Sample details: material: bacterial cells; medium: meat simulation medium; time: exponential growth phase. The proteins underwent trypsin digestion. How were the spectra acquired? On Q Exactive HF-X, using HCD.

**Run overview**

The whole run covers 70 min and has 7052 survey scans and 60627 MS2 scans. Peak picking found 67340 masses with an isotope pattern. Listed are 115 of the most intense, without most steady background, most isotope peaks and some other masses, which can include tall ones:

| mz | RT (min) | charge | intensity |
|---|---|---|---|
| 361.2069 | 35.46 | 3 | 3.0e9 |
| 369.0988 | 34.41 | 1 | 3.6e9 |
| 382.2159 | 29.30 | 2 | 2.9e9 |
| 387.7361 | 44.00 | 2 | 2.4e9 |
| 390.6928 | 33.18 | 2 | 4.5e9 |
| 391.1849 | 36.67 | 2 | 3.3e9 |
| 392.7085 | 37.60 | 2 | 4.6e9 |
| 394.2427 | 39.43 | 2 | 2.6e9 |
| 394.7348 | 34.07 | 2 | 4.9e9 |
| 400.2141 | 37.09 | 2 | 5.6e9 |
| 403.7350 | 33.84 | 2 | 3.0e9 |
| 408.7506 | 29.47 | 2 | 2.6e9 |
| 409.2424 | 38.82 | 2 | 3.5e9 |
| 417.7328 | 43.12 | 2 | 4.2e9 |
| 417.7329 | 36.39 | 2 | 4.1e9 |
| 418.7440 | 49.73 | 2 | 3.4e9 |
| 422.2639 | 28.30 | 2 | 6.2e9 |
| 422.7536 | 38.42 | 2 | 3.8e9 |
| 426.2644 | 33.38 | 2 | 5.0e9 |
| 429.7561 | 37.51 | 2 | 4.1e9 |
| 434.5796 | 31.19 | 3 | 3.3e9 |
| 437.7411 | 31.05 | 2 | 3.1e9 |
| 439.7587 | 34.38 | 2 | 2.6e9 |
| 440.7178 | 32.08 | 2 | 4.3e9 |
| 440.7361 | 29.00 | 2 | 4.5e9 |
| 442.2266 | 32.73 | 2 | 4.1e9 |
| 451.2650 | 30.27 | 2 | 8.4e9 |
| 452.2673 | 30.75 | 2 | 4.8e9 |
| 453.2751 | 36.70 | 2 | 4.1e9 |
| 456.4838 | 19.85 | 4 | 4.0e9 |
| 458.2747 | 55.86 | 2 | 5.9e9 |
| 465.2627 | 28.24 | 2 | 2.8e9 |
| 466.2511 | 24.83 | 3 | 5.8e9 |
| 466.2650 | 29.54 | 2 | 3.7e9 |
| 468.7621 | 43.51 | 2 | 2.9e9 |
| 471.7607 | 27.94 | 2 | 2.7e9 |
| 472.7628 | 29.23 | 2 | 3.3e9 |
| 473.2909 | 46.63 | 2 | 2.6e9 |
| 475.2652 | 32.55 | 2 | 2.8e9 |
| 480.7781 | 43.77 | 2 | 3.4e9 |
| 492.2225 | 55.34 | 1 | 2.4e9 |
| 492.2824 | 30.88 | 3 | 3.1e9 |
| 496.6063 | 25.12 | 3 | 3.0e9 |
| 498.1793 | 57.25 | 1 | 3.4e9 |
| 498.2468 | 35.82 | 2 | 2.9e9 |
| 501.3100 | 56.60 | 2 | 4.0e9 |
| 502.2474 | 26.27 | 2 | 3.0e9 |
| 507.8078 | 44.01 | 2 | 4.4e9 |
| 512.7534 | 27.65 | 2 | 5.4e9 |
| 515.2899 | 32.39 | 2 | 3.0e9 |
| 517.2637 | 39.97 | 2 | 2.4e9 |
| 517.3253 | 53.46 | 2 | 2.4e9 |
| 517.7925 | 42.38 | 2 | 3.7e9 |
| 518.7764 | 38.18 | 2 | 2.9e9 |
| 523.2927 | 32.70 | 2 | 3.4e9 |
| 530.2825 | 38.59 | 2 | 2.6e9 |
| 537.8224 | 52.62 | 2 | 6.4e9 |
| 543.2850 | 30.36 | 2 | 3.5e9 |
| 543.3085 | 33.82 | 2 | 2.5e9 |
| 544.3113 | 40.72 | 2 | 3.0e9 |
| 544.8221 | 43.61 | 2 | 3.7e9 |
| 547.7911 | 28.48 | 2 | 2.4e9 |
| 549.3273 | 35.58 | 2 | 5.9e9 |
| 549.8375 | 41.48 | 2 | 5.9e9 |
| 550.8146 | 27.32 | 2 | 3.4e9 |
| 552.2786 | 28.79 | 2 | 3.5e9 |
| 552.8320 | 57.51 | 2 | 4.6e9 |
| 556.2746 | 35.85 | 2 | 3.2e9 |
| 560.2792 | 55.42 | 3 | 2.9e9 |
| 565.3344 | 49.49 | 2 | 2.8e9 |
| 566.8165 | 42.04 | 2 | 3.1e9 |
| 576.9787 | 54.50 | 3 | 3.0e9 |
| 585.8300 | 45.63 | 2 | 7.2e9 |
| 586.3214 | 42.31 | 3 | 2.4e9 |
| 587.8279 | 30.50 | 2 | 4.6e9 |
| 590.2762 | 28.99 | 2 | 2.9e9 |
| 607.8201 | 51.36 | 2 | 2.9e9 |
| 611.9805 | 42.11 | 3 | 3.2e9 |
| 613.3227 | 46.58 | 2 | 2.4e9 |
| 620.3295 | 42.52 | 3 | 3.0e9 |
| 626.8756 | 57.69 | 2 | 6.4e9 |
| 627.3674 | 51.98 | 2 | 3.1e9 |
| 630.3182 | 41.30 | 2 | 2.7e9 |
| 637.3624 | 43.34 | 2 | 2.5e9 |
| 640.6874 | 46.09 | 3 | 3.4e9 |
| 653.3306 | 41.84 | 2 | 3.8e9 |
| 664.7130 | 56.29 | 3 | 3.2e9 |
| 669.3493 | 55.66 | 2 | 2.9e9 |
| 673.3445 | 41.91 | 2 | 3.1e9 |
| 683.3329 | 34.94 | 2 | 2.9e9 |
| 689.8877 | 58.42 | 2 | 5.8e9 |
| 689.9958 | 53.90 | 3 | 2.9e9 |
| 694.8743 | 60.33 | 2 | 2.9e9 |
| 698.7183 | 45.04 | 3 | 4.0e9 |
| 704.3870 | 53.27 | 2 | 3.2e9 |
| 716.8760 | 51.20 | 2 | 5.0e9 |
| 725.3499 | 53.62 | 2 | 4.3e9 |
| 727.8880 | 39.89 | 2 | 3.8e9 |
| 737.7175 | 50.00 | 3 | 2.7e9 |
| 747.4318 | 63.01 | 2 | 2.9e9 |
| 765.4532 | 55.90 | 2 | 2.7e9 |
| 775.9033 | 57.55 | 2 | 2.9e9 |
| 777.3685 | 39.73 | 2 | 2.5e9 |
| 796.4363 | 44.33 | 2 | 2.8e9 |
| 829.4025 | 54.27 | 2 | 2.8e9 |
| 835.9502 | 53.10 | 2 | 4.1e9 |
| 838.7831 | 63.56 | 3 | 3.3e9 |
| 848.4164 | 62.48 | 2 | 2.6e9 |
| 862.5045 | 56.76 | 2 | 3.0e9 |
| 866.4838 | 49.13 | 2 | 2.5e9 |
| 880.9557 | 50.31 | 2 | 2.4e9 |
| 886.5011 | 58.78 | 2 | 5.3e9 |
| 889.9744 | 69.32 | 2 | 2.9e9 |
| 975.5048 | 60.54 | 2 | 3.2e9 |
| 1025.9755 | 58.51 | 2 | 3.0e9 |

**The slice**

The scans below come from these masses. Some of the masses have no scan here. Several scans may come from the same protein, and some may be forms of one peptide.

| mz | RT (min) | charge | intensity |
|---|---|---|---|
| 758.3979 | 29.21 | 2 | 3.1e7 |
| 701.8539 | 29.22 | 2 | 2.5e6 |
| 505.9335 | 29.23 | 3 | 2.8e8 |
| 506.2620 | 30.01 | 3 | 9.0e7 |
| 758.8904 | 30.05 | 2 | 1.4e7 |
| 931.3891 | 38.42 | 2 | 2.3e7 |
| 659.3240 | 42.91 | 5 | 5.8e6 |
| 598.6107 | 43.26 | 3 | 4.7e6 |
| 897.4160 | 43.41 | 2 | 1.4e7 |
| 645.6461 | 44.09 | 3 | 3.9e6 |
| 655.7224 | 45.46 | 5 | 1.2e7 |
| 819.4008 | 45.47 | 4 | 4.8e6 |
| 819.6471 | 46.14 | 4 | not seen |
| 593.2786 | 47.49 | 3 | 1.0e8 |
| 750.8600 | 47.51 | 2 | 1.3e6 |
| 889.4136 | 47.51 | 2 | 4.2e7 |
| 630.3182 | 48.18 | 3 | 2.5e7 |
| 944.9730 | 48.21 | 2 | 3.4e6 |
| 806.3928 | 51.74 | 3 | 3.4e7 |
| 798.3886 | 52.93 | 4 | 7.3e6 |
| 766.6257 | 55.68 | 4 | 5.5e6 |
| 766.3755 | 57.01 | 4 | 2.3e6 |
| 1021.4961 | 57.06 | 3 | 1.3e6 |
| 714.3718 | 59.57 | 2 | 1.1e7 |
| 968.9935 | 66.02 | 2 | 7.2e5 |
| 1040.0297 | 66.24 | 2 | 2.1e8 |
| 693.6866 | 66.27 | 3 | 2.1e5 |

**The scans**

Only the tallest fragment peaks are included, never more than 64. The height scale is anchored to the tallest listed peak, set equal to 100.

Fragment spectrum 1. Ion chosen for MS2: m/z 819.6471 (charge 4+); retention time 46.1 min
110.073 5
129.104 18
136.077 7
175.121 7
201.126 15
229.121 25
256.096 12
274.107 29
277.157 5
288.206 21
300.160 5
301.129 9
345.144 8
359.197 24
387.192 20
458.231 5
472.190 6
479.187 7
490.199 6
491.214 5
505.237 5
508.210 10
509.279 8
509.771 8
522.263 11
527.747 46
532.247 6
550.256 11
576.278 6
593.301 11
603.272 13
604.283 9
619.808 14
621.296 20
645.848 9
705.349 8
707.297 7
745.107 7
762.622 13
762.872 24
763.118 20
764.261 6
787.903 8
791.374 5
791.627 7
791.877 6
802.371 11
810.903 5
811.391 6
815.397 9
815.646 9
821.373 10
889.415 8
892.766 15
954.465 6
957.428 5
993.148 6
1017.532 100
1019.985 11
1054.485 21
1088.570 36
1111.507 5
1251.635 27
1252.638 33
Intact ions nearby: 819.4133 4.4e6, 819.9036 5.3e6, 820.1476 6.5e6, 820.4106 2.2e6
ID: LDAN[Deamidated]GKPTTELNDKGGYFDLAPHDMGENVR
Reliability: 60%
Next best: LDANGKPTTELN[Deamidated]DKGGYFDLAPHDMGENVR (15%); something else (25%)
Too few site-determining ions to place the modification firmly.
Ion assignments (top candidate):
- y9++, 527.747
- b2, 229.121
- y28++++ 13C, 762.872
- y9, 1054.485
- y28++++ 13C2, 763.118
- y24+++, 892.766
- a2, 201.126
- y11++, 619.808
- y28++++, 762.622
- prec-NH3++++, 815.397
- prec-NH3++++ 13C, 815.646
- y6, 705.349
- y16++, 889.415
- y29++++ 13C, 791.627
- immonium Y, 136.077
- y1, 175.121
- y29++++ 13C2, 791.877
- y26+++, 954.465
- int(TELN), 458.231
- immonium H, 110.073
- b3, 300.160
- y29++++, 791.374
- y8, 957.428

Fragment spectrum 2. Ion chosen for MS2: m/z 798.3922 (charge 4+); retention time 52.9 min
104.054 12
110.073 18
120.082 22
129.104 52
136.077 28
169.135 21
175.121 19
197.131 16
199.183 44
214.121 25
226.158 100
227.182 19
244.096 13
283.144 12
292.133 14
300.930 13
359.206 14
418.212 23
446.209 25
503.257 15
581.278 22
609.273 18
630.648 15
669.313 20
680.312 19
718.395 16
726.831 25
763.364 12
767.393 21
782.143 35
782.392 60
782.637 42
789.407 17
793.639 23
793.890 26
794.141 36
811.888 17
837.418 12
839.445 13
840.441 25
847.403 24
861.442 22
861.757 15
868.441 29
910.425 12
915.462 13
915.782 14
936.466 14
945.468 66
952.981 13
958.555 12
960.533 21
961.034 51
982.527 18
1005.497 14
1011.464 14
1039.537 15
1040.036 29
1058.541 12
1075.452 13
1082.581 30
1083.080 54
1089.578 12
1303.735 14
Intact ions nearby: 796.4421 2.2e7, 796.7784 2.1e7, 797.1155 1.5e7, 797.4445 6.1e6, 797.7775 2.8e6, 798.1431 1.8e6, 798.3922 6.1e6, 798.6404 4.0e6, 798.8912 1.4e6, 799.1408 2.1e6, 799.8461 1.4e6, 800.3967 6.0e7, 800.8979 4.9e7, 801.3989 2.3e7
ID: KNGYYATFMPKPVAGIN[Deamidated]GSGMHTNMSLFR
Reliability: 90%
Ion assignments:
- y18++, 945.468
- prec-NH3++++, 794.141
- y7, 868.441
- immonium Y, 136.077
- prec-H2O++++, 793.890
- b4-NH3, 446.209
- y13++, 726.831
- y16++, 847.403
- immonium F, 120.082
- b16-NH3++, 861.442
- y6, 767.393
- y12++, 669.313
- b6-NH3, 680.312
- y1, 175.121
- immonium H, 110.073
- b5-NH3, 609.273
- y15++, 811.888
- y18+++, 630.648
- y8++, 503.257
- y8, 1005.497
- y18-H2O++, 936.466
- immonium M, 104.054
- b3-NH3, 283.144

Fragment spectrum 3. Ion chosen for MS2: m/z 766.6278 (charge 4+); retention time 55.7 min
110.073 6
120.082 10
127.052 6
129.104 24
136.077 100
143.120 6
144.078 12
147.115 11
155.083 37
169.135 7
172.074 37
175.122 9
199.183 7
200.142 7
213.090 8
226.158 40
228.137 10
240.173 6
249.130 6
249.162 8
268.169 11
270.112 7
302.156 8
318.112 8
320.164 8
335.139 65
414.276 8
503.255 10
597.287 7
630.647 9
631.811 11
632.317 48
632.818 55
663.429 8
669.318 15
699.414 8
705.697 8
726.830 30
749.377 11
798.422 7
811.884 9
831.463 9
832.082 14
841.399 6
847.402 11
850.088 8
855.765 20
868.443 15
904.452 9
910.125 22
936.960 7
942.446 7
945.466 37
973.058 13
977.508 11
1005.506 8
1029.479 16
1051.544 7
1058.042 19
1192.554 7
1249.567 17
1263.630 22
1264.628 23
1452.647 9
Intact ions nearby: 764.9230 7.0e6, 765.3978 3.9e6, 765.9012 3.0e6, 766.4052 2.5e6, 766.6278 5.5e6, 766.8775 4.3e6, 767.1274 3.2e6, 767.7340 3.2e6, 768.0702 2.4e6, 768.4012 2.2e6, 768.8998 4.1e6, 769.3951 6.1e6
ID: NGYYATFMPKPVAGIN[Deamidated]GSGMHTNMSLFR at M+1
Reliability: 90%
Ion assignments:
- immonium Y, 136.077
- b3, 335.139
- int(PK), 226.158
- b2, 172.074
- y18++, 945.466
- y13++, 726.830
- y25+++, 910.125
- y24+++, 855.765
- y20++, 1058.042
- b20++, 1029.479
- y7, 868.443
- y12++, 669.318
- y23+++, 832.082
- a2, 144.078
- y16++, 847.402
- int(PVA), 268.169
- b14++, 749.377
- int(VAG), 228.137
- immonium F, 120.082
- y8++, 503.255
- y1, 175.122
- y15++, 811.884
- y13, 1452.647
- y18+++, 630.647
- int(ATF-H2O), 302.156
- b3-NH3, 318.112
- y8, 1005.506
- y20+++, 705.697
- int(ATF), 320.164
- y10++, 597.287
- y18-NH3++, 936.960
- immonium H, 110.073

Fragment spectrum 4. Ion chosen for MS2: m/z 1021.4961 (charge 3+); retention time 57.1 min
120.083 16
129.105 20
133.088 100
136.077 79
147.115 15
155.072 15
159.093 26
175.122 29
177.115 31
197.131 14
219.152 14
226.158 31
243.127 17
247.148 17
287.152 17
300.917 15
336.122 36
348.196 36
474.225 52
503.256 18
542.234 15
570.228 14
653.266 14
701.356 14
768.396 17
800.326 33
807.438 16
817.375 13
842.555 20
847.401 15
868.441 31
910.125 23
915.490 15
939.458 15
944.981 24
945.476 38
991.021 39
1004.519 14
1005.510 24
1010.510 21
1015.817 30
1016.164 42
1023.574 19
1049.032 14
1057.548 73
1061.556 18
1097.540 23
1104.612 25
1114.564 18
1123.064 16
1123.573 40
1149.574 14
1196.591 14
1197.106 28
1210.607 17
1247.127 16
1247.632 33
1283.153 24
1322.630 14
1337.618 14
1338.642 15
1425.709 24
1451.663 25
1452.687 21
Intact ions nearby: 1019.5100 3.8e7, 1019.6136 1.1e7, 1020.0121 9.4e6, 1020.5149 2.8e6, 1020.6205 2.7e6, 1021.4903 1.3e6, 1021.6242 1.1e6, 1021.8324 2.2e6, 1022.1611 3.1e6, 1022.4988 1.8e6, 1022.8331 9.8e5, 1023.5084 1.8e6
Against scan 2, the neutral mass is about 128.07 Da lighter. Recurring here: that scan's y1, y7, y8 and y8++.
ID: N[Deamidated]GYYATFMPKPVAGINGSGMHTNMSLFR
Reliability: 85%
Next best: something else (15%)
Ion assignments:
- immonium Y, 136.077
- y20++, 1057.548
- y21++ 13C, 1123.573
- y18++ 13C, 945.476
- b3, 336.122
- int(SLF), 348.196
- y23++ 13C, 1247.632
- b7-H2O, 800.326
- y7, 868.441
- prec-NH3+++, 1015.817
- y1, 175.122
- y13, 1451.663
- y8, 1005.510
- y18++, 944.981
- y8++, 503.256
- y21-NH3++, 1114.564
- y23++, 1247.127
- immonium F, 120.083
- y21++, 1123.064
- a5, 542.234
- y22++, 1196.591
- b6-H2O, 653.266
- y12, 1337.618
- y20-NH3++, 1049.032
- b5, 570.228

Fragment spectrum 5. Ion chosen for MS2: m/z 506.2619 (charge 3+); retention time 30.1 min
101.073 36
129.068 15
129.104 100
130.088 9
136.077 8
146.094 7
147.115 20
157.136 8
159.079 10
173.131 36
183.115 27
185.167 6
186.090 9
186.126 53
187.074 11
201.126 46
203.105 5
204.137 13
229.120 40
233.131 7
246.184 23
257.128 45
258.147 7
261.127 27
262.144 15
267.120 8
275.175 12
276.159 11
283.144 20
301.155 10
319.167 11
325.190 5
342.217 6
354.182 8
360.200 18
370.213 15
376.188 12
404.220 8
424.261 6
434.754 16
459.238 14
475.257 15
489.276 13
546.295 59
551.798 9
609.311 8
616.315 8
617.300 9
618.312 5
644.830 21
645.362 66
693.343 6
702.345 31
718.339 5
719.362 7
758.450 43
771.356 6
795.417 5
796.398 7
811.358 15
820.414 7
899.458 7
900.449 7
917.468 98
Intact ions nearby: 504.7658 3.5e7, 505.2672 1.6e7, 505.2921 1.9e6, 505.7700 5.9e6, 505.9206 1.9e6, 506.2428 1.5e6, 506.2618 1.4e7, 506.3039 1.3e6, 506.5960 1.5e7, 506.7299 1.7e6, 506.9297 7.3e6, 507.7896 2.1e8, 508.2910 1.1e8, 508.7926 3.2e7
ID: LDAN[Deamidated]GKPTTELNDK
Reliability: 99%
Ion assignments:
- y1-H2O, 129.104
- y8, 917.468
- a2, 201.126
- b2, 229.120
- y13++, 702.345
- y12++, 644.830
- y1, 147.115
- y2, 262.144
- y8++, 459.238
- y4, 489.276
- y3, 376.188
- int(N[Deamidated]GK), 301.155
- y1-NH3, 130.088
- y10++, 551.798
- y11++, 609.311
- b9, 899.458
- y8-NH3, 900.449
- y6, 719.362
- y7, 820.414
- y13-H2O++, 693.343
- y5, 618.312

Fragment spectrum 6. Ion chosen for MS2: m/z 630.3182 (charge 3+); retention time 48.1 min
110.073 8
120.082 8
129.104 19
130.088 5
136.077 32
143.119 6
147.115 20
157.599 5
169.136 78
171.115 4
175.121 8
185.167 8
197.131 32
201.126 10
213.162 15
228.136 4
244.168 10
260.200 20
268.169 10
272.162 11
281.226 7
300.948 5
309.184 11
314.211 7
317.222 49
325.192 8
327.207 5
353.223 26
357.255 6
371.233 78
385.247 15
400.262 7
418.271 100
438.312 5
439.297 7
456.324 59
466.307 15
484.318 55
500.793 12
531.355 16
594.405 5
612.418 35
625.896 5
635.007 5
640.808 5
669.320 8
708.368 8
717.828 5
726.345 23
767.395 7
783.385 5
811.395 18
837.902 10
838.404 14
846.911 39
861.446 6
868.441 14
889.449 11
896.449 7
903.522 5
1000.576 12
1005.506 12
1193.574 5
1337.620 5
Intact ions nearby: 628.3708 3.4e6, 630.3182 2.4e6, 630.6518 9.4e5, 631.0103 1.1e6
Relative to scan 4, the neutral mass is about 1173.53 Da lighter. Shared peaks include scan 4's y1, y7, y8 and y12.
ID: PVAGINGSGMHTNMSLFR
Reliability: 99%
Ion assignments:
- a2, 169.136
- y16++, 846.911
- b2, 197.131
- y13++, 726.345
- y15++, 811.395
- y16-NH3++, 838.404
- y7, 868.441
- y8, 1005.506
- b3, 268.169
- y16-H2O++, 837.902
- y12++, 669.320
- immonium F, 120.082
- y1, 175.121
- b4, 325.192
- immonium H, 110.073
- y17++, 896.449
- y6, 767.395
- y10, 1193.574
- y12, 1337.620
- y13-NH3++, 717.828
- y11++, 640.808
- int(VAG), 228.136

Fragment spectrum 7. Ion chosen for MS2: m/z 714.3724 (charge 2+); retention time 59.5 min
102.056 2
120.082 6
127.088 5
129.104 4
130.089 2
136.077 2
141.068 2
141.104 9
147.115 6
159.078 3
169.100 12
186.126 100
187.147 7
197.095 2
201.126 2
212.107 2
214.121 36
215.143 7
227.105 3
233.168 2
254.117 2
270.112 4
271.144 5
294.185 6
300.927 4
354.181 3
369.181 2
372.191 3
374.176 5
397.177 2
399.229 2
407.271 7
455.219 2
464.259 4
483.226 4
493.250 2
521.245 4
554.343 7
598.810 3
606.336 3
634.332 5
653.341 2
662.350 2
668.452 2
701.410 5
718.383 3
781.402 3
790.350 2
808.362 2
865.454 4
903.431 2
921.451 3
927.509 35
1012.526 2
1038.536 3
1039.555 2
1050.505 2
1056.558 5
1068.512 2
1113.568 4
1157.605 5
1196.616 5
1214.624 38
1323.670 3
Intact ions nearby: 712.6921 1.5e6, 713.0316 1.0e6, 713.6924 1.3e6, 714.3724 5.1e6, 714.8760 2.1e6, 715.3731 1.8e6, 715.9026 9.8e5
ID: NVGTEPEFFLFK
Reliability: 99%
Ion assignments:
- a2, 186.126
- y10, 1214.624
- b2, 214.121
- y7, 927.509
- y3, 407.271
- y4, 554.343
- y2, 294.185
- immonium F, 120.082
- y1, 147.115
- int(PEF), 374.176
- y8, 1056.558
- b3, 271.144
- y10-H2O, 1196.616
- y9, 1157.605
- int(PEFFL), 634.332
- y5, 701.410
- int(PEFF), 521.245
- y7++, 464.259
- y1-H2O, 129.104
- b5-H2O, 483.226
- y8-H2O, 1038.536
- int(EP), 227.105
- y10-H2O++, 598.810
- b4-H2O, 354.181
- b4, 372.191
- int(GT), 159.078
- int(PEFFLF), 781.402
- int(GT-H2O), 141.068
- immonium E, 102.056
- b2-NH3, 197.095
- y1-NH3, 130.089
- b3-NH3, 254.117

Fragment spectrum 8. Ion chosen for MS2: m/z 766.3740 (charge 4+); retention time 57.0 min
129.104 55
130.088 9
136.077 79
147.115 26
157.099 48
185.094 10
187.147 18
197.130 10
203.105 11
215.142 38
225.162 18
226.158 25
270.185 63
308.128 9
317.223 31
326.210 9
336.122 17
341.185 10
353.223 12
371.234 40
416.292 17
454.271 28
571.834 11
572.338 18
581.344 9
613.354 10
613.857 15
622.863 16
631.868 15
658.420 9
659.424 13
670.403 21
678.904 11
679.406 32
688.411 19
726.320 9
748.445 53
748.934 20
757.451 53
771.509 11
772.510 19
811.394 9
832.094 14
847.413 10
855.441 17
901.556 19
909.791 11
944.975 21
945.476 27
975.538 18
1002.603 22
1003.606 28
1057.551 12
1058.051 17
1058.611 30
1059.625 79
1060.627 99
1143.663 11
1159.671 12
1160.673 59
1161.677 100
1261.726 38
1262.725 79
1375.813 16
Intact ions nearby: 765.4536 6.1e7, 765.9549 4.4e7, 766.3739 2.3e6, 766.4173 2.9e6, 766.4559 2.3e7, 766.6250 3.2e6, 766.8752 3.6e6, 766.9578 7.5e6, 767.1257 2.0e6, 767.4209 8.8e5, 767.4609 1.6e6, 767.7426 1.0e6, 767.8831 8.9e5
ID: N[Deamidated]GYYATFMPKPVAGINGSGMHTNMSLFR
Reliability: 40%
Next best: something else (60%)
Ion assignments:
- immonium Y, 136.077
- y18++ 13C, 945.476
- y18++, 944.975
- b3, 336.122
- y20++ 13C, 1058.051
- y24+++, 855.441
- y20++, 1057.551
- y25+++, 909.791
- y15++, 811.394
- a3, 308.128

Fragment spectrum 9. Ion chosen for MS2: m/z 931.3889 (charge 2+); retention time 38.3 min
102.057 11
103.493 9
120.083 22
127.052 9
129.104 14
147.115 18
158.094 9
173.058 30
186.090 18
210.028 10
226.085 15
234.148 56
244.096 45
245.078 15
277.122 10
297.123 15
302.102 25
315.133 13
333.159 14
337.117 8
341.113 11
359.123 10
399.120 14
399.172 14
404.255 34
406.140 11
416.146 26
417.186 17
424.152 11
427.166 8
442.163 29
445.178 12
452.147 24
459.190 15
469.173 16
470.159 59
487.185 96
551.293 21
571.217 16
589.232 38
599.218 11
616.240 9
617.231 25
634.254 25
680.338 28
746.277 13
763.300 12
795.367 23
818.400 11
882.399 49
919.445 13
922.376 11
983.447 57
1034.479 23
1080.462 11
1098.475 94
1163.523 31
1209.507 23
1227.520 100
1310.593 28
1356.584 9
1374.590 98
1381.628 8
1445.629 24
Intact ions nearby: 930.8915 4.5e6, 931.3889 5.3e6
ID: GDENAFEDTSDEM[Oxidation]GLSK at M+1
Reliability: 99%
Ion assignments:
- y11, 1227.520
- y12, 1374.590
- b5, 487.185
- y10, 1098.475
- b5-NH3, 470.159
- y9, 983.447
- y2, 234.148
- y8, 882.399
- int(EN), 244.096
- y4, 404.255
- y11-CH4SO, 1163.523
- b2, 173.058
- y6, 680.338
- y12-CH4SO, 1310.593
- b4, 416.146
- b6-NH3, 617.231
- b6, 634.254
- b3, 302.102
- y13, 1445.629
- y11-H2O, 1209.507
- y7, 795.367
- y10-CH4SO, 1034.479
- immonium F, 120.083
- y5, 551.293
- int(NA), 186.090
- y1, 147.115
- b5-H2O, 469.173
- int(EN-H2O), 226.085
- int(ENA-H2O), 297.123
- int(DE), 245.078
- a5, 459.190
- b4-NH3, 399.120
- int(NAF), 333.159
- y1-H2O, 129.104
- int(ENA), 315.133
- y9-CH4SO, 919.445
- b7-NH3, 746.277
- b7, 763.300
- y8-CH4SO, 818.400
- immonium E, 102.057
- y10-H2O, 1080.462
- int(DEN-H2O), 341.113
- prec-NH3++, 922.376
- int(FE), 277.122
- int(DEN), 359.123
- y12-H2O, 1356.584
- int(NA-CO), 158.094
- b6-H2O, 616.240
- y13-CH4SO, 1381.628

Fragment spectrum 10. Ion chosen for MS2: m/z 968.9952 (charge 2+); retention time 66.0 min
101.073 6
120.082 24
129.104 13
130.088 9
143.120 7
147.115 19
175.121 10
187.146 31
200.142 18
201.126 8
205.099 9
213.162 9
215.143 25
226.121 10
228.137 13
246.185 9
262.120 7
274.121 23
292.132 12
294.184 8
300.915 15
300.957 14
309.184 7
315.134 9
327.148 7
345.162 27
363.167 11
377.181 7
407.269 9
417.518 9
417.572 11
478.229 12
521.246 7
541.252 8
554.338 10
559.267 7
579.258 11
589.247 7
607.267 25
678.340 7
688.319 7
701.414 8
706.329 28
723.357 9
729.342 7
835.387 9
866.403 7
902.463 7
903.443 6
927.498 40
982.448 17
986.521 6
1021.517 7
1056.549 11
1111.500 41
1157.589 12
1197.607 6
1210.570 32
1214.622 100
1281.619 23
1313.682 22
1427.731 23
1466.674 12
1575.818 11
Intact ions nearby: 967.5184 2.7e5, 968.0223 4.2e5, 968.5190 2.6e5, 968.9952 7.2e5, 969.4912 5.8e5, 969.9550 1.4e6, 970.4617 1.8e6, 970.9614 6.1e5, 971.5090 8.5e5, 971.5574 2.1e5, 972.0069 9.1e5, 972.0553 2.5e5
Compared with scan 7, the neutral mass is about 509.25 Da heavier. Shared peaks include scan 7's y2, y3, y4, y5, y7, y8, y9 and y10. Shifted by that mass: that scan's b2 to 723.357 (b7 here).
ID: GFSAFNVGTEPEFFLFK
Reliability: 99%
Ion assignments:
- y10, 1214.622
- y7, 927.498
- b7-NH3, 706.329
- b4-H2O, 345.162
- immonium F, 120.082
- y12, 1427.731
- b3-H2O, 274.121
- y11, 1313.682
- y1, 147.115
- y1-H2O, 129.104
- b3, 292.132
- y9, 1157.589
- y8, 1056.549
- b4, 363.167
- y4, 554.338
- b2, 205.099
- b7, 723.357
- y3, 407.269
- y1-NH3, 130.088
- y2, 294.184
- y5, 701.414
- int(FN), 262.120
- int(PEFF), 521.246
- y10-NH3, 1197.607

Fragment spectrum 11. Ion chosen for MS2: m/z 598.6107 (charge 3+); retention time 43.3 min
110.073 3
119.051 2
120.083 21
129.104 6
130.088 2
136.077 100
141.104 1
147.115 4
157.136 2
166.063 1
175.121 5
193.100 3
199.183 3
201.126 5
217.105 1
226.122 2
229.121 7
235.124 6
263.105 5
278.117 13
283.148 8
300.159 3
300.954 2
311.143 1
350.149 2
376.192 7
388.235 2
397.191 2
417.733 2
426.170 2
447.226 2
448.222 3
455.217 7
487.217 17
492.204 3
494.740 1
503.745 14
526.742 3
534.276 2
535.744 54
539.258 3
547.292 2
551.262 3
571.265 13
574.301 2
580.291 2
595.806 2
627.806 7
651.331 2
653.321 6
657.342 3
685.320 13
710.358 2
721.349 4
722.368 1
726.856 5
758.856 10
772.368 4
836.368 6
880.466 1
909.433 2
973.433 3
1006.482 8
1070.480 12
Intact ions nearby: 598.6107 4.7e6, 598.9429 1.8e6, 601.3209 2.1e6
ID: GGYFDLAPHDM[Oxidation]GENVR
Reliability: 99%
Ion assignments:
- immonium Y, 136.077
- y9++, 535.744
- immonium F, 120.083
- y8++, 487.217
- y9-CH4SO++, 503.745
- y12++, 685.320
- y10++, 571.265
- b3, 278.117
- y9, 1070.480
- y13++, 758.856
- int(YF-CO), 283.148
- y9-CH4SO, 1006.482
- y8-CH4SO++, 455.217
- int(FDL), 376.192
- int(DL), 229.121
- y11++, 627.806
- y12-CH4SO++, 653.321
- y7, 836.368
- int(PH), 235.124
- y13-CH4SO++, 726.856
- int(DL-CO), 201.126
- y1, 175.121
- int(FD), 263.105
- y7-CH4SO, 772.368
- immonium H, 110.073
- y9-H2O++, 526.742
- y8, 973.433
- int(YFDL), 539.258
- int(DLA), 300.159
- y6-CH4SO, 657.342
- int(YFD), 426.170
- y5, 574.301
- y11-CH4SO++, 595.806
- y3, 388.235
- int(PHD), 350.149
- int(FDLA), 447.226
- y8-CH4SO, 909.433
- int(YF), 311.143

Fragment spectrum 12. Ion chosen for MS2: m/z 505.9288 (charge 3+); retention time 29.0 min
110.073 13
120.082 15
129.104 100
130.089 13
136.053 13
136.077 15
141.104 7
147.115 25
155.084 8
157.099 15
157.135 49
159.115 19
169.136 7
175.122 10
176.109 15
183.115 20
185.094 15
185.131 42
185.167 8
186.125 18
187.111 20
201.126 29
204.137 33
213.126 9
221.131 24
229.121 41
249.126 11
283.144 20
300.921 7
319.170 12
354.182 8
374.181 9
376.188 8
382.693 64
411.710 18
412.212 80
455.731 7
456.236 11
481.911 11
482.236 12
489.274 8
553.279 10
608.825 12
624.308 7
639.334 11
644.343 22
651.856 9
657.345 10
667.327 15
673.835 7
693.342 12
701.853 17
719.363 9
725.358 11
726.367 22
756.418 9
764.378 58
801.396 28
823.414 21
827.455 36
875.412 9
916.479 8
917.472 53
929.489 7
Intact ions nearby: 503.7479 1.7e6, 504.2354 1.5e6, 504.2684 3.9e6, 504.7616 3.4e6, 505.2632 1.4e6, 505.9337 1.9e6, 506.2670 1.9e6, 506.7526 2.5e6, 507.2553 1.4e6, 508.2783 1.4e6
Against scan 5, the neutral mass is about 1.00 Da lighter. Recurring here: that scan's b2, y1, y3, y4, y6 and y8. Shifted by that mass, divided by the ion's charge: that scan's y11++ to 608.825, y12++ to 644.343, y13++ to 701.853.
ID: LDANGKPTTELNDK
Reliability: 90%
Ion assignments:
- y1-H2O, 129.104
- y8, 917.472
- b2, 229.121
- a2, 201.126
- y1, 147.115
- y12++, 644.343
- y13++, 701.853
- y1-NH3, 130.089
- y11++, 608.825
- y13-NH3++, 693.342
- y6, 719.363
- y4, 489.274
- y3, 376.188

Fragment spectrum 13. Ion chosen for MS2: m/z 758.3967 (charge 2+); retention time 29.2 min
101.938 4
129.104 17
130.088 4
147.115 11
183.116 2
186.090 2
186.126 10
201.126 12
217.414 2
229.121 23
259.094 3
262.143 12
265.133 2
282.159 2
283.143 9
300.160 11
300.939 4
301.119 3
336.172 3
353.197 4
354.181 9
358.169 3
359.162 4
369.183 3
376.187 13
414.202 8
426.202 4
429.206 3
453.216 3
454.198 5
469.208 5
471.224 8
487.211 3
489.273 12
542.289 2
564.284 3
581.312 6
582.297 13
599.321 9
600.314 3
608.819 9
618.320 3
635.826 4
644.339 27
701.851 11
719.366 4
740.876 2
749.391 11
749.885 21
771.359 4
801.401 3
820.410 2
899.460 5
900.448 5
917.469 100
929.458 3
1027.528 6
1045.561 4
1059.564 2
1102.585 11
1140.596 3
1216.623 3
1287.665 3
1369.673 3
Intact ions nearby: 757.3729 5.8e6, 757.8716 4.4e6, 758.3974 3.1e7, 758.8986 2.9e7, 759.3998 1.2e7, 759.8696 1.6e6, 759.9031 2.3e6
The same neutral mass as scan 12, in a different charge state and at about the same time. Shared peaks include that scan's y1, y3, y4, y6, y8, y11++, y12++ and y13++.
ID: LDANGKPTTELNDK
Reliability: 99%
Ion assignments:
- y8, 917.469
- y12++, 644.339
- b2, 229.121
- prec-NH3++, 749.885
- y1-H2O, 129.104
- b6-NH3, 582.297
- y3, 376.187
- y4, 489.273
- a2, 201.126
- y2, 262.143
- y10, 1102.585
- y1, 147.115
- b3, 300.160
- y13++, 701.851
- prec-H2O++, 749.391
- int(GK), 186.126
- b6, 599.321
- y11++, 608.819
- b4, 414.202
- b5, 471.224
- b10, 1027.528
- b6-H2O, 581.312
- y8-NH3, 900.448
- b5-NH3, 454.198
- y8-H2O, 899.460
- y12-NH3++, 635.826
- y1-NH3, 130.088
- y9, 1045.561
- y3-NH3, 359.162
- y6, 719.366
- y5, 618.320
- b13, 1369.673
- b11, 1140.596
- int(DAN), 301.119
- y11, 1216.623
- int(PTTE), 429.206
- y12, 1287.665
- b5-H2O, 453.216
- int(AN), 186.090
- int(PTTEL), 542.289
- y7, 820.410

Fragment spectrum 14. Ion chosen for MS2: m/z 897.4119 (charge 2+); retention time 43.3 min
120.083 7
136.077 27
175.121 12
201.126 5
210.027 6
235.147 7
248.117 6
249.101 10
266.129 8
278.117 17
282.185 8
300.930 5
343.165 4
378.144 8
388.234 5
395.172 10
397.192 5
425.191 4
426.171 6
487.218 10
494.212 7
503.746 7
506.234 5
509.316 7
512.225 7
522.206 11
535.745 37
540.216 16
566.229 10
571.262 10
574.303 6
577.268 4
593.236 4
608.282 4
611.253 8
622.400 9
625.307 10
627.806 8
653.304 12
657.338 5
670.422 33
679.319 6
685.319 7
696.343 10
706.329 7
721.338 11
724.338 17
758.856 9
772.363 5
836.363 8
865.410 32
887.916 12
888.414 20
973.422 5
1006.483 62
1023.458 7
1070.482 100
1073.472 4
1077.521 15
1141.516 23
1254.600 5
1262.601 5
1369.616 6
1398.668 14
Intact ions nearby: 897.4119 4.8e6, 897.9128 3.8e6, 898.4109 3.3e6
The same neutral mass as scan 11, in a different charge state and at about the same time. The peaks in common include that scan's y8, y8++, y9, y9++, y10++, y11++, y12++ and y13++.
ID: GGYFDLAPHDM[Oxidation]GENVR
Reliability: 99%
Ion assignments:
- y9, 1070.482
- y9-CH4SO, 1006.483
- y9++, 535.745
- prec-CH4SO++, 865.410
- immonium Y, 136.077
- y10, 1141.516
- prec-H2O++, 888.414
- b7, 724.338
- b3, 278.117
- b5, 540.216
- y10-CH4SO, 1077.521
- b6, 653.304
- y1, 175.121
- y6, 721.338
- b5-H2O, 522.206
- y10++, 571.262
- a6, 625.307
- a7, 696.343
- y8++, 487.218
- y13++, 758.856
- y7, 836.363
- y11++, 627.806
- int(LAP), 282.185
- y12++, 685.319
- b7-H2O, 706.329
- immonium F, 120.083
- y9-CH4SO++, 503.746
- int(YFD), 426.171
- y5, 574.303
- y6-CH4SO, 657.338
- y11, 1254.600
- a4, 397.192
- y8, 973.422
- y3, 388.234
- y7-CH4SO, 772.363
- int(ENV), 343.165
- b4, 425.191
- b10, 1073.472

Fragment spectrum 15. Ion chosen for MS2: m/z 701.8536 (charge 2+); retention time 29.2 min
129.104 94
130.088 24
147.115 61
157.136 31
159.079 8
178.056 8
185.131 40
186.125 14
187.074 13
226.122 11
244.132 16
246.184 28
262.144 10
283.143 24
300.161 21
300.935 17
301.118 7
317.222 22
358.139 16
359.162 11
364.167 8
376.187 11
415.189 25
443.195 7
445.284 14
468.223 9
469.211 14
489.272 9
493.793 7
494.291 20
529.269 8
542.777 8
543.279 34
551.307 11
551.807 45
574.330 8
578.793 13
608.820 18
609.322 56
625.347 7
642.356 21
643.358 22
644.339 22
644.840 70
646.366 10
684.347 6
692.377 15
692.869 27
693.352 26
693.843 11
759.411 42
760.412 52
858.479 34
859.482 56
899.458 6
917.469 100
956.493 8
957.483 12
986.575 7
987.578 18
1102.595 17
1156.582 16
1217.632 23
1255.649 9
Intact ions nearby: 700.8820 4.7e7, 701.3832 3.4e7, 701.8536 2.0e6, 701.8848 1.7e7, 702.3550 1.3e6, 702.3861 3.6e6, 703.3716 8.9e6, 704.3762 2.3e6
Relative to scan 12, this peptide measures about 113.07 Da lighter. The two peak together, so the shorter may have broken off the longer in the ion source. The peaks in common include that scan's y1, y3, y4, y8, y11++ and y12++.
ID: DANGKPTTELNDK
Reliability: 99%
Ion assignments:
- y8, 917.469
- y1-H2O, 129.104
- y1, 147.115
- y10-NH3++, 543.279
- y1-NH3, 130.088
- b6-H2O++, 283.143
- y12++, 644.339
- int(PTT), 300.161
- y11++, 608.820
- y10, 1102.595
- y2-H2O, 244.132
- b4, 358.139
- b5-NH3, 469.211
- b2, 187.074
- y3-NH3, 359.162
- y3, 376.187
- y2, 262.144
- y4, 489.272
- b5-H2O, 468.223
- a2, 159.079
- b3, 301.118
- y8-H2O, 899.458

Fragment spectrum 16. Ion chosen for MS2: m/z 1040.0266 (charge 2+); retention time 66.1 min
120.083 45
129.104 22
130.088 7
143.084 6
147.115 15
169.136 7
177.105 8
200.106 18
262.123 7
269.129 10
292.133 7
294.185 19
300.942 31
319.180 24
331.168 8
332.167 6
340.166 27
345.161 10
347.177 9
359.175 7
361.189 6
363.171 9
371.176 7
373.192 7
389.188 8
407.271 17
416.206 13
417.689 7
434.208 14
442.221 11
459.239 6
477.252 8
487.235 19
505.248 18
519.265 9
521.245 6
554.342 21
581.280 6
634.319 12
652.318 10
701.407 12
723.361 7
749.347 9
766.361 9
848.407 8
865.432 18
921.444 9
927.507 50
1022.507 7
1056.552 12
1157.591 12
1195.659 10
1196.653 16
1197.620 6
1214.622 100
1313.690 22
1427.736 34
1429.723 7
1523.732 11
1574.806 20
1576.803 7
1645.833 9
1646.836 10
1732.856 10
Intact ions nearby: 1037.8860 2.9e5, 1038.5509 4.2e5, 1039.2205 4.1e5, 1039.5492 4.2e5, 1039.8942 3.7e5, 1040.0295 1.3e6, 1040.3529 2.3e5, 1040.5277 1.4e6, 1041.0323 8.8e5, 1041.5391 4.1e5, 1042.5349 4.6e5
Compared with scan 10, this peptide measures about 142.06 Da heavier. The peaks in common include scan 10's y4, y5, y7, y8, y9, y10, y11 and y12. Shifted by that mass: that scan's b7 to 865.432 (b9 here).
ID: AAGFSAFNVGTEPEFFLFK
Reliability: 99%
Ion assignments:
- y10, 1214.622
- y7, 927.507
- immonium F, 120.083
- y12, 1427.736
- a4, 319.180
- y1-H2O, 129.104
- y11, 1313.690
- y4, 554.342
- y13, 1574.806
- b6-H2O, 487.235
- y2, 294.185
- b6, 505.248
- b9, 865.432
- b3, 200.106
- y3, 407.271
- y1, 147.115
- b5, 434.208
- y8, 1056.552
- y9, 1157.591
- y5, 701.407
- b7, 652.318
- y14 13C, 1646.836
- y15, 1732.856
- b8, 766.361
- y14, 1645.833
- b4, 347.177
- int(AGFS), 363.171
- a6, 477.252
- b9-NH3, 848.407
- int(FN), 262.123
- y1-NH3, 130.088
- int(GFS), 292.133
- b2, 143.084
- int(FNV), 361.189
- int(PEFF), 521.245

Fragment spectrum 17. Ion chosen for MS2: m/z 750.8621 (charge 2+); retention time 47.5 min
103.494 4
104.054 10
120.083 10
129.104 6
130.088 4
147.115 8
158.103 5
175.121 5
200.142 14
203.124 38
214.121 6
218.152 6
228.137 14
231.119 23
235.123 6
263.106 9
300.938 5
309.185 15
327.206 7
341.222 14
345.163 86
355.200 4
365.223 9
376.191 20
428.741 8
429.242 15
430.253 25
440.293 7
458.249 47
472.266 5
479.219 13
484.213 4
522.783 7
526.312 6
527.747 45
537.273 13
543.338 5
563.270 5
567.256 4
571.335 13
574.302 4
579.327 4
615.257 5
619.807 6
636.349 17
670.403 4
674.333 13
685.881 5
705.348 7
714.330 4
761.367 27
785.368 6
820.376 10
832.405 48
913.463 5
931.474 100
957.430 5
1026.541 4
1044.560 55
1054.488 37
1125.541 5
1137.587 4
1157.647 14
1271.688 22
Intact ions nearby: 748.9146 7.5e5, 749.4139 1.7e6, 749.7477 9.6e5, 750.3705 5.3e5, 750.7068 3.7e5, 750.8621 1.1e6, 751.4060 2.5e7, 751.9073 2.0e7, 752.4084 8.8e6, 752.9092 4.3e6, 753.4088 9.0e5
ID: FDLAPHDMGENVR
Reliability: 99%
Ion assignments:
- y9++, 527.747
- y9, 1054.488
- b3, 376.191
- y8++, 479.219
- immonium F, 120.083
- y7, 820.376
- immonium M, 104.054
- b2, 263.106
- y6, 705.348
- y11++, 619.807
- y1, 175.121
- y8, 957.430
- y10++, 563.270
- y5, 574.302

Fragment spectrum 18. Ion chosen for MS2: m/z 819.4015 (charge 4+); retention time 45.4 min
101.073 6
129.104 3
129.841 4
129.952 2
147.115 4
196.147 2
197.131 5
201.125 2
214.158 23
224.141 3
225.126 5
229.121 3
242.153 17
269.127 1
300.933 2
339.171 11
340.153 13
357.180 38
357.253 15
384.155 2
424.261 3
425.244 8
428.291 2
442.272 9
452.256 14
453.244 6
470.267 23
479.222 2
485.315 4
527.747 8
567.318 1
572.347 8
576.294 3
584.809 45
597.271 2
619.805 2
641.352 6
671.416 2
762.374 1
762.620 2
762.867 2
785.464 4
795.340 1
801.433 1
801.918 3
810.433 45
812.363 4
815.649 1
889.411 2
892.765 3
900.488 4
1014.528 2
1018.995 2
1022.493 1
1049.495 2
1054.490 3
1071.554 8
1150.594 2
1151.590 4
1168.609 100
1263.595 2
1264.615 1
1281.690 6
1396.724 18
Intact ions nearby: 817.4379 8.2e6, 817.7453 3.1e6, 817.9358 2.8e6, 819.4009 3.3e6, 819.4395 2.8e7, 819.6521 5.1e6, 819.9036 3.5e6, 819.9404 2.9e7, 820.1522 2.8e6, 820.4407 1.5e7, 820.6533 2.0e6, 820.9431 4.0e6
Relative to scan 17, this peptide measures about 1773.87 Da heavier. The peaks in common include that scan's y8++, y9, y9++ and y11++.
ID: LDANGKPTTELNDKGGYFDLAPHDMGENVR
Reliability: 60%
Next best: something else (40%)
Ion assignments:
- y9++, 527.747
- y9, 1054.490
- y24+++, 892.765
- b2, 229.121
- b19++, 1018.995
- y16++, 889.411
- y11++, 619.805
- y28++++ 13C, 762.620
- b22-H2O++, 1150.594
- y28++++ 13C2, 762.867
- y8++, 479.222
- a2, 201.125
- y28++++, 762.374
Another precursor seems to contribute: QIDLPGNDNVSGAPLK/2 at m/z 819.44, with y1 147.115, b2 242.153, b3 357.180, y3 357.253, y4 428.291, b4 470.267, y5 485.315, b5 567.318, y6 572.347, y7 671.416, y8 785.464, y9 900.488, y10 1014.528, y11 1071.554, y12 1168.609, y13 1281.690, y14 1396.724

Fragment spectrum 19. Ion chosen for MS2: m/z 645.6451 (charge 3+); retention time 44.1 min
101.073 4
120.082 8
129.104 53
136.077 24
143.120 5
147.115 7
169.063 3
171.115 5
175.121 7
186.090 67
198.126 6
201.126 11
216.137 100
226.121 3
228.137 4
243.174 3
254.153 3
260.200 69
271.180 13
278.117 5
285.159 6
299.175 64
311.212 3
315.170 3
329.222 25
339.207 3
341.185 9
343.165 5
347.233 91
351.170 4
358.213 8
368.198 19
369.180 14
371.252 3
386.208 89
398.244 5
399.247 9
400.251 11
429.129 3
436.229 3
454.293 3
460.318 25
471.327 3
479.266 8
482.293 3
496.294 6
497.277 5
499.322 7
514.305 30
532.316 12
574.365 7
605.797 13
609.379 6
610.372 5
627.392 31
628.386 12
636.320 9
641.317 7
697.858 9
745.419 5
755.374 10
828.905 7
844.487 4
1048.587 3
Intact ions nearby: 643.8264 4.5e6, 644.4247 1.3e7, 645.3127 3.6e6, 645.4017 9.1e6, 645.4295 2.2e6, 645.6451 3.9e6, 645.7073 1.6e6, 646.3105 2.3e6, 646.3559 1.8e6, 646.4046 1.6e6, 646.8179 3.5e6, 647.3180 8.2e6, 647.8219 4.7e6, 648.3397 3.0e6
ID: GGYFDLAPHDMGENVRR at M+1
Reliability: 90%
Ion assignments:
- immonium Y, 136.077
- y10++, 605.797
- y13++, 755.374
- y12++, 697.858
- immonium F, 120.082
- y11++, 641.317
- y14++, 828.905
- y1, 175.121
- b3, 278.117

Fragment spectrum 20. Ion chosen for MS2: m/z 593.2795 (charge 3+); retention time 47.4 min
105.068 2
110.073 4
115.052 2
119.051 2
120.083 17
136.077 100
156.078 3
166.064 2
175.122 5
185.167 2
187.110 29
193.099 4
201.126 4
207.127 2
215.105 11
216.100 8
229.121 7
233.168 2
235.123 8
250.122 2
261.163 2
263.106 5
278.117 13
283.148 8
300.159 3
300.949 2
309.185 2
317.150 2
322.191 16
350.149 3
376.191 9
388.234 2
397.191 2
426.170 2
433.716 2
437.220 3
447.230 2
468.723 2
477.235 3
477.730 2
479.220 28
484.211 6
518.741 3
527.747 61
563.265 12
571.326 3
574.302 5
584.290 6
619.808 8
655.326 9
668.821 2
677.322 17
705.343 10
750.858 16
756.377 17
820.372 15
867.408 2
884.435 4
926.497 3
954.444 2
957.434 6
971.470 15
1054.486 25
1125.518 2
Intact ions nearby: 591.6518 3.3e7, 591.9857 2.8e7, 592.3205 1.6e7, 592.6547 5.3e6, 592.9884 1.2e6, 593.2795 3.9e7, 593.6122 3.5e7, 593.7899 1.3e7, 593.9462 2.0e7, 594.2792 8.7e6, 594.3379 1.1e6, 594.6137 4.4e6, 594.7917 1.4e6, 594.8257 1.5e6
Compared with scan 14, the neutral mass is about 15.99 Da lighter. Shared peaks include scan 14's b3, y1, y3 and y5. Shifted by that mass, divided by the ion's charge: scan 14's y6 to 705.343, y7 to 820.372, y8 to 957.434, y8++ to 479.220, y9 to 1054.486.
ID: GGYFDLAPHDMGENVR
Reliability: 99%
Ion assignments:
- immonium Y, 136.077
- y9++, 527.747
- y8++, 479.220
- y9, 1054.486
- y12++, 677.322
- immonium F, 120.083
- y13++, 750.858
- y7, 820.372
- b3, 278.117
- y10++, 563.265
- y6, 705.343
- int(FDL), 376.191
- int(PH), 235.123
- y11++, 619.808
- int(DL), 229.121
- y8, 957.434
- y5, 574.302
- int(FD), 263.106
- y1, 175.122
- immonium H, 110.073
- int(DL-CO), 201.126
- y9-H2O++, 518.741
- int(PHD), 350.149
- int(DLA), 300.159
- int(YFD), 426.170
- int(FDLA), 447.230
- y10, 1125.518
- y3, 388.234
- int(PH-CO), 207.127
- b2, 115.052
- a3, 250.122
Another precursor seems to contribute: DVSQTAFDFR/2 at m/z 593.29, with b2 215.105, y2 322.191, y3 437.220, y4 584.290, y5 655.326, y6 756.377, y7 884.435, y8 971.470

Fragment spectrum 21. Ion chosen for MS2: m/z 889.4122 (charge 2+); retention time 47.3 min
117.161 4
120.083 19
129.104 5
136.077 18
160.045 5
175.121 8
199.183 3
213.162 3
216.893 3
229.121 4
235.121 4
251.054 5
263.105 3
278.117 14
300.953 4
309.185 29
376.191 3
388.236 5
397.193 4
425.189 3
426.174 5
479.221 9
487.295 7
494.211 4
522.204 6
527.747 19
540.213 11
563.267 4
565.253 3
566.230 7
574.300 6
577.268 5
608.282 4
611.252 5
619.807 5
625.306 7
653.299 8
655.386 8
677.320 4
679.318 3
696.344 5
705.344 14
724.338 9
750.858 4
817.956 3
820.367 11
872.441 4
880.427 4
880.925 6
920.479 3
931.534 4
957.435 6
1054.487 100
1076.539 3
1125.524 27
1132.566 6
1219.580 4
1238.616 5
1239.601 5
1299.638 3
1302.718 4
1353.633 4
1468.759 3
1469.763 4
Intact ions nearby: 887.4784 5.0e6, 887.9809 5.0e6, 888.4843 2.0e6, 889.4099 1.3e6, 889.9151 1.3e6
The same neutral mass as scan 20, at another charge and at about the same time. Recurring here: scan 20's y8++, y9, y9++, y10, y10++, y11++, y12++ and y13++.
ID: GGYFDLAPHDMGENVR
Reliability: 99%
Ion assignments:
- y9, 1054.487
- y10, 1125.524
- y9++, 527.747
- immonium F, 120.083
- immonium Y, 136.077
- b3, 278.117
- y6, 705.344
- y7, 820.367
- b5, 540.213
- y8++, 479.221
- b7, 724.338
- b6, 653.299
- y1, 175.121
- a6, 625.306
- y8, 957.435
- y5, 574.300
- b5-H2O, 522.204
- y11++, 619.807
- a7, 696.344
- y11, 1238.616
- int(YFD), 426.174
- y3, 388.236
- int(DL), 229.121
- y12, 1353.633
- int(PH), 235.121
- y10++, 563.267
- y13++, 750.858
- a4, 397.193
- y12++, 677.320
- int(FDL), 376.191
- int(FD), 263.105
- b4, 425.189

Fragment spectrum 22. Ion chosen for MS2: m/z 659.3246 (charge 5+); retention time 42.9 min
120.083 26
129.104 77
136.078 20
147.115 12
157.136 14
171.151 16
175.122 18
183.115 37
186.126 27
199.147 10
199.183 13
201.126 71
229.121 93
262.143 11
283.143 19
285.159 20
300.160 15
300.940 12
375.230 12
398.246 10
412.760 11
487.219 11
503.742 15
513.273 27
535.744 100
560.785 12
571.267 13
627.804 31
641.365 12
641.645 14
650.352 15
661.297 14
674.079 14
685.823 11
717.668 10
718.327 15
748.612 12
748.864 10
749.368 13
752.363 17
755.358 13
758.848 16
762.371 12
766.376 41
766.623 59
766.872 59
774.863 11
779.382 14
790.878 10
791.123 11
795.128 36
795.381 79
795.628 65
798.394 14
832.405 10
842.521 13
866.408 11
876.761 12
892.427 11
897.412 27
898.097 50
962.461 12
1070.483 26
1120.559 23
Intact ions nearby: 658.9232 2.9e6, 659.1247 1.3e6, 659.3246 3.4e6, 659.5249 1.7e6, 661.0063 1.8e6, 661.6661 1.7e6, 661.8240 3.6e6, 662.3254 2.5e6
ID: LDANGKPTTELNDKGGYFDLAPHDM[Oxidation]GENVR at M+2
Reliability: 75%
Next best: LDAN[Deamidated]GKPTTELNDKGGYFDLAPHDM[Oxidation]GENVR at M+1 (10%); something else (15%)
Deamidation and a 13C precursor both add about 1 Da.
Ion assignments (top candidate):
- y9++, 535.744
- b2, 229.121
- a2, 201.126
- y24+++, 898.097
- y11++, 627.804
- y16++, 897.412
- y9, 1070.483
- immonium F, 120.083
- immonium Y, 136.078
- y1, 175.122
- y13++, 758.848
- b3, 300.160
- y9-CH4SO++, 503.742
- y20+++, 755.358
- y10++, 571.267
- y8++, 487.219
- y19+++, 717.668

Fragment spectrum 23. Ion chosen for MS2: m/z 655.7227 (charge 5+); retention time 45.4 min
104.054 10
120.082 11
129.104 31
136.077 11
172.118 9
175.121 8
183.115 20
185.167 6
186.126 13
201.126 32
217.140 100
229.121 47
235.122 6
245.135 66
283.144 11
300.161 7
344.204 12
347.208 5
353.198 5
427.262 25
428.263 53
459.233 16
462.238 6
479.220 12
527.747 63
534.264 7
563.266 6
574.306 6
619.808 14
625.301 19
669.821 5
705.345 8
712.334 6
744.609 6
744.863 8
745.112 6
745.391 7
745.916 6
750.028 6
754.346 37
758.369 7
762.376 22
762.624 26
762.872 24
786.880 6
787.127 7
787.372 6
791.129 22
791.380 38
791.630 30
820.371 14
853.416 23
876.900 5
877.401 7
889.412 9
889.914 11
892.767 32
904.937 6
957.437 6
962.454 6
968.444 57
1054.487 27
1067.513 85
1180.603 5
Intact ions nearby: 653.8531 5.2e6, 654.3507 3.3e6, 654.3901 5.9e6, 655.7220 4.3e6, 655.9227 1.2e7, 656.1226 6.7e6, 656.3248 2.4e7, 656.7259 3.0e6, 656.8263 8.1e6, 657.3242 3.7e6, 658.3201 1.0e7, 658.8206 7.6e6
Compared with scan 20, this peptide measures about 1496.76 Da heavier. Recurring here: that scan's y6, y7, y8, y8++, y9, y9++, y10++ and y11++.
ID: LDANGKPTTELNDKGGYFDLAPHDMGENVR
Reliability: 90%
Ion assignments:
- y9++, 527.747
- b2, 229.121
- y24+++, 892.767
- a2, 201.126
- y9, 1054.487
- y11++, 619.808
- y7, 820.371
- y8++, 479.220
- immonium Y, 136.077
- y16++ 13C, 889.914
- immonium F, 120.082
- immonium M, 104.054
- y16++, 889.412
- y6, 705.345
- y1, 175.121
- b3, 300.161
- y10++, 563.266
- y20+++, 750.028
- y8, 957.437
- y5, 574.306
- y19+++, 712.334
Another precursor seems to contribute: MIVDVEYDATR/2 at m/z 656.32, with b2 245.135, b3 344.204, y3 347.208, b4 459.233, y4 462.238, y5 625.301, y6 754.346, y7 853.416, y8 968.444, y9 1067.513, y10 1180.603

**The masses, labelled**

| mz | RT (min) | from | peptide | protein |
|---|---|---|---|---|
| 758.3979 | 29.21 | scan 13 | LDANGKPTTELNDK | glnA |
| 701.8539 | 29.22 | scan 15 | DANGKPTTELNDK | glnA |
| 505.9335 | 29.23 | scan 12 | LDANGKPTTELNDK | glnA |
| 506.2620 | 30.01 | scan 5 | LDAN[Deamidated]GKPTTELNDK | glnA |
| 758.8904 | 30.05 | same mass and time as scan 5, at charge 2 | LDAN[Deamidated]GKPTTELNDK | glnA |
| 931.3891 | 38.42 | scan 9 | GDENAFEDTSDEM[Oxidation]GLSK at M+1 | glnA |
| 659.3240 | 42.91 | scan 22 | LDANGKPTTELNDKGGYFDLAPHDM[Oxidation]GENVR at M+2 (uncertain) | glnA |
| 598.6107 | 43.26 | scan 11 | GGYFDLAPHDM[Oxidation]GENVR | glnA |
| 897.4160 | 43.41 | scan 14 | GGYFDLAPHDM[Oxidation]GENVR | glnA |
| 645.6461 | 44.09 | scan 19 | GGYFDLAPHDMGENVRR at M+1 | glnA |
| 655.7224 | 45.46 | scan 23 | LDANGKPTTELNDKGGYFDLAPHDMGENVR | glnA |
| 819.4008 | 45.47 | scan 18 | LDANGKPTTELNDKGGYFDLAPHDMGENVR (uncertain) | glnA, if the peptide is right |
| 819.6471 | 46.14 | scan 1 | LDAN[Deamidated]GKPTTELNDKGGYFDLAPHDMGENVR (uncertain) | glnA, if the peptide is right |
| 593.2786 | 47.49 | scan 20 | GGYFDLAPHDMGENVR | glnA |
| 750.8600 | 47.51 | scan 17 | FDLAPHDMGENVR | glnA |
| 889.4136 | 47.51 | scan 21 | GGYFDLAPHDMGENVR | glnA |
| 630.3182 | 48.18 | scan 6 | PVAGINGSGMHTNMSLFR | glnA |
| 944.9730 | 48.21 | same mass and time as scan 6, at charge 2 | PVAGINGSGMHTNMSLFR | glnA |
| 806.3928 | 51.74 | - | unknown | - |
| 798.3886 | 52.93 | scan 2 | KNGYYATFMPKPVAGIN[Deamidated]GSGMHTNMSLFR | glnA |
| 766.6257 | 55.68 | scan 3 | NGYYATFMPKPVAGIN[Deamidated]GSGMHTNMSLFR at M+1 | glnA |
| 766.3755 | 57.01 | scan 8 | N[Deamidated]GYYATFMPKPVAGINGSGMHTNMSLFR (only a guess) | glnA, if the peptide is right |
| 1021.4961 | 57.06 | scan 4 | N[Deamidated]GYYATFMPKPVAGINGSGMHTNMSLFR | glnA |
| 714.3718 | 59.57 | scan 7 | NVGTEPEFFLFK | glnA |
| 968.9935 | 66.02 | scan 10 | GFSAFNVGTEPEFFLFK | glnA |
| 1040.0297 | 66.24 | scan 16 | AAGFSAFNVGTEPEFFLFK | glnA |
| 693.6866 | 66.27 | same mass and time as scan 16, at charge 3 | AAGFSAFNVGTEPEFFLFK | glnA |

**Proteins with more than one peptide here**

- Scans 2, 3, 4, 5, 6, 7, 9, 10, 11, 12, 13, 14, 15, 16, 17, 19, 20, 21, 22 and 23: 13 peptides of Glutamine synthetase (glnA, A0AB35FXQ4). These scans cover residues 125-174 and 228-273 of its 448 residues. Scans 1, 8 and 18 may belong here too.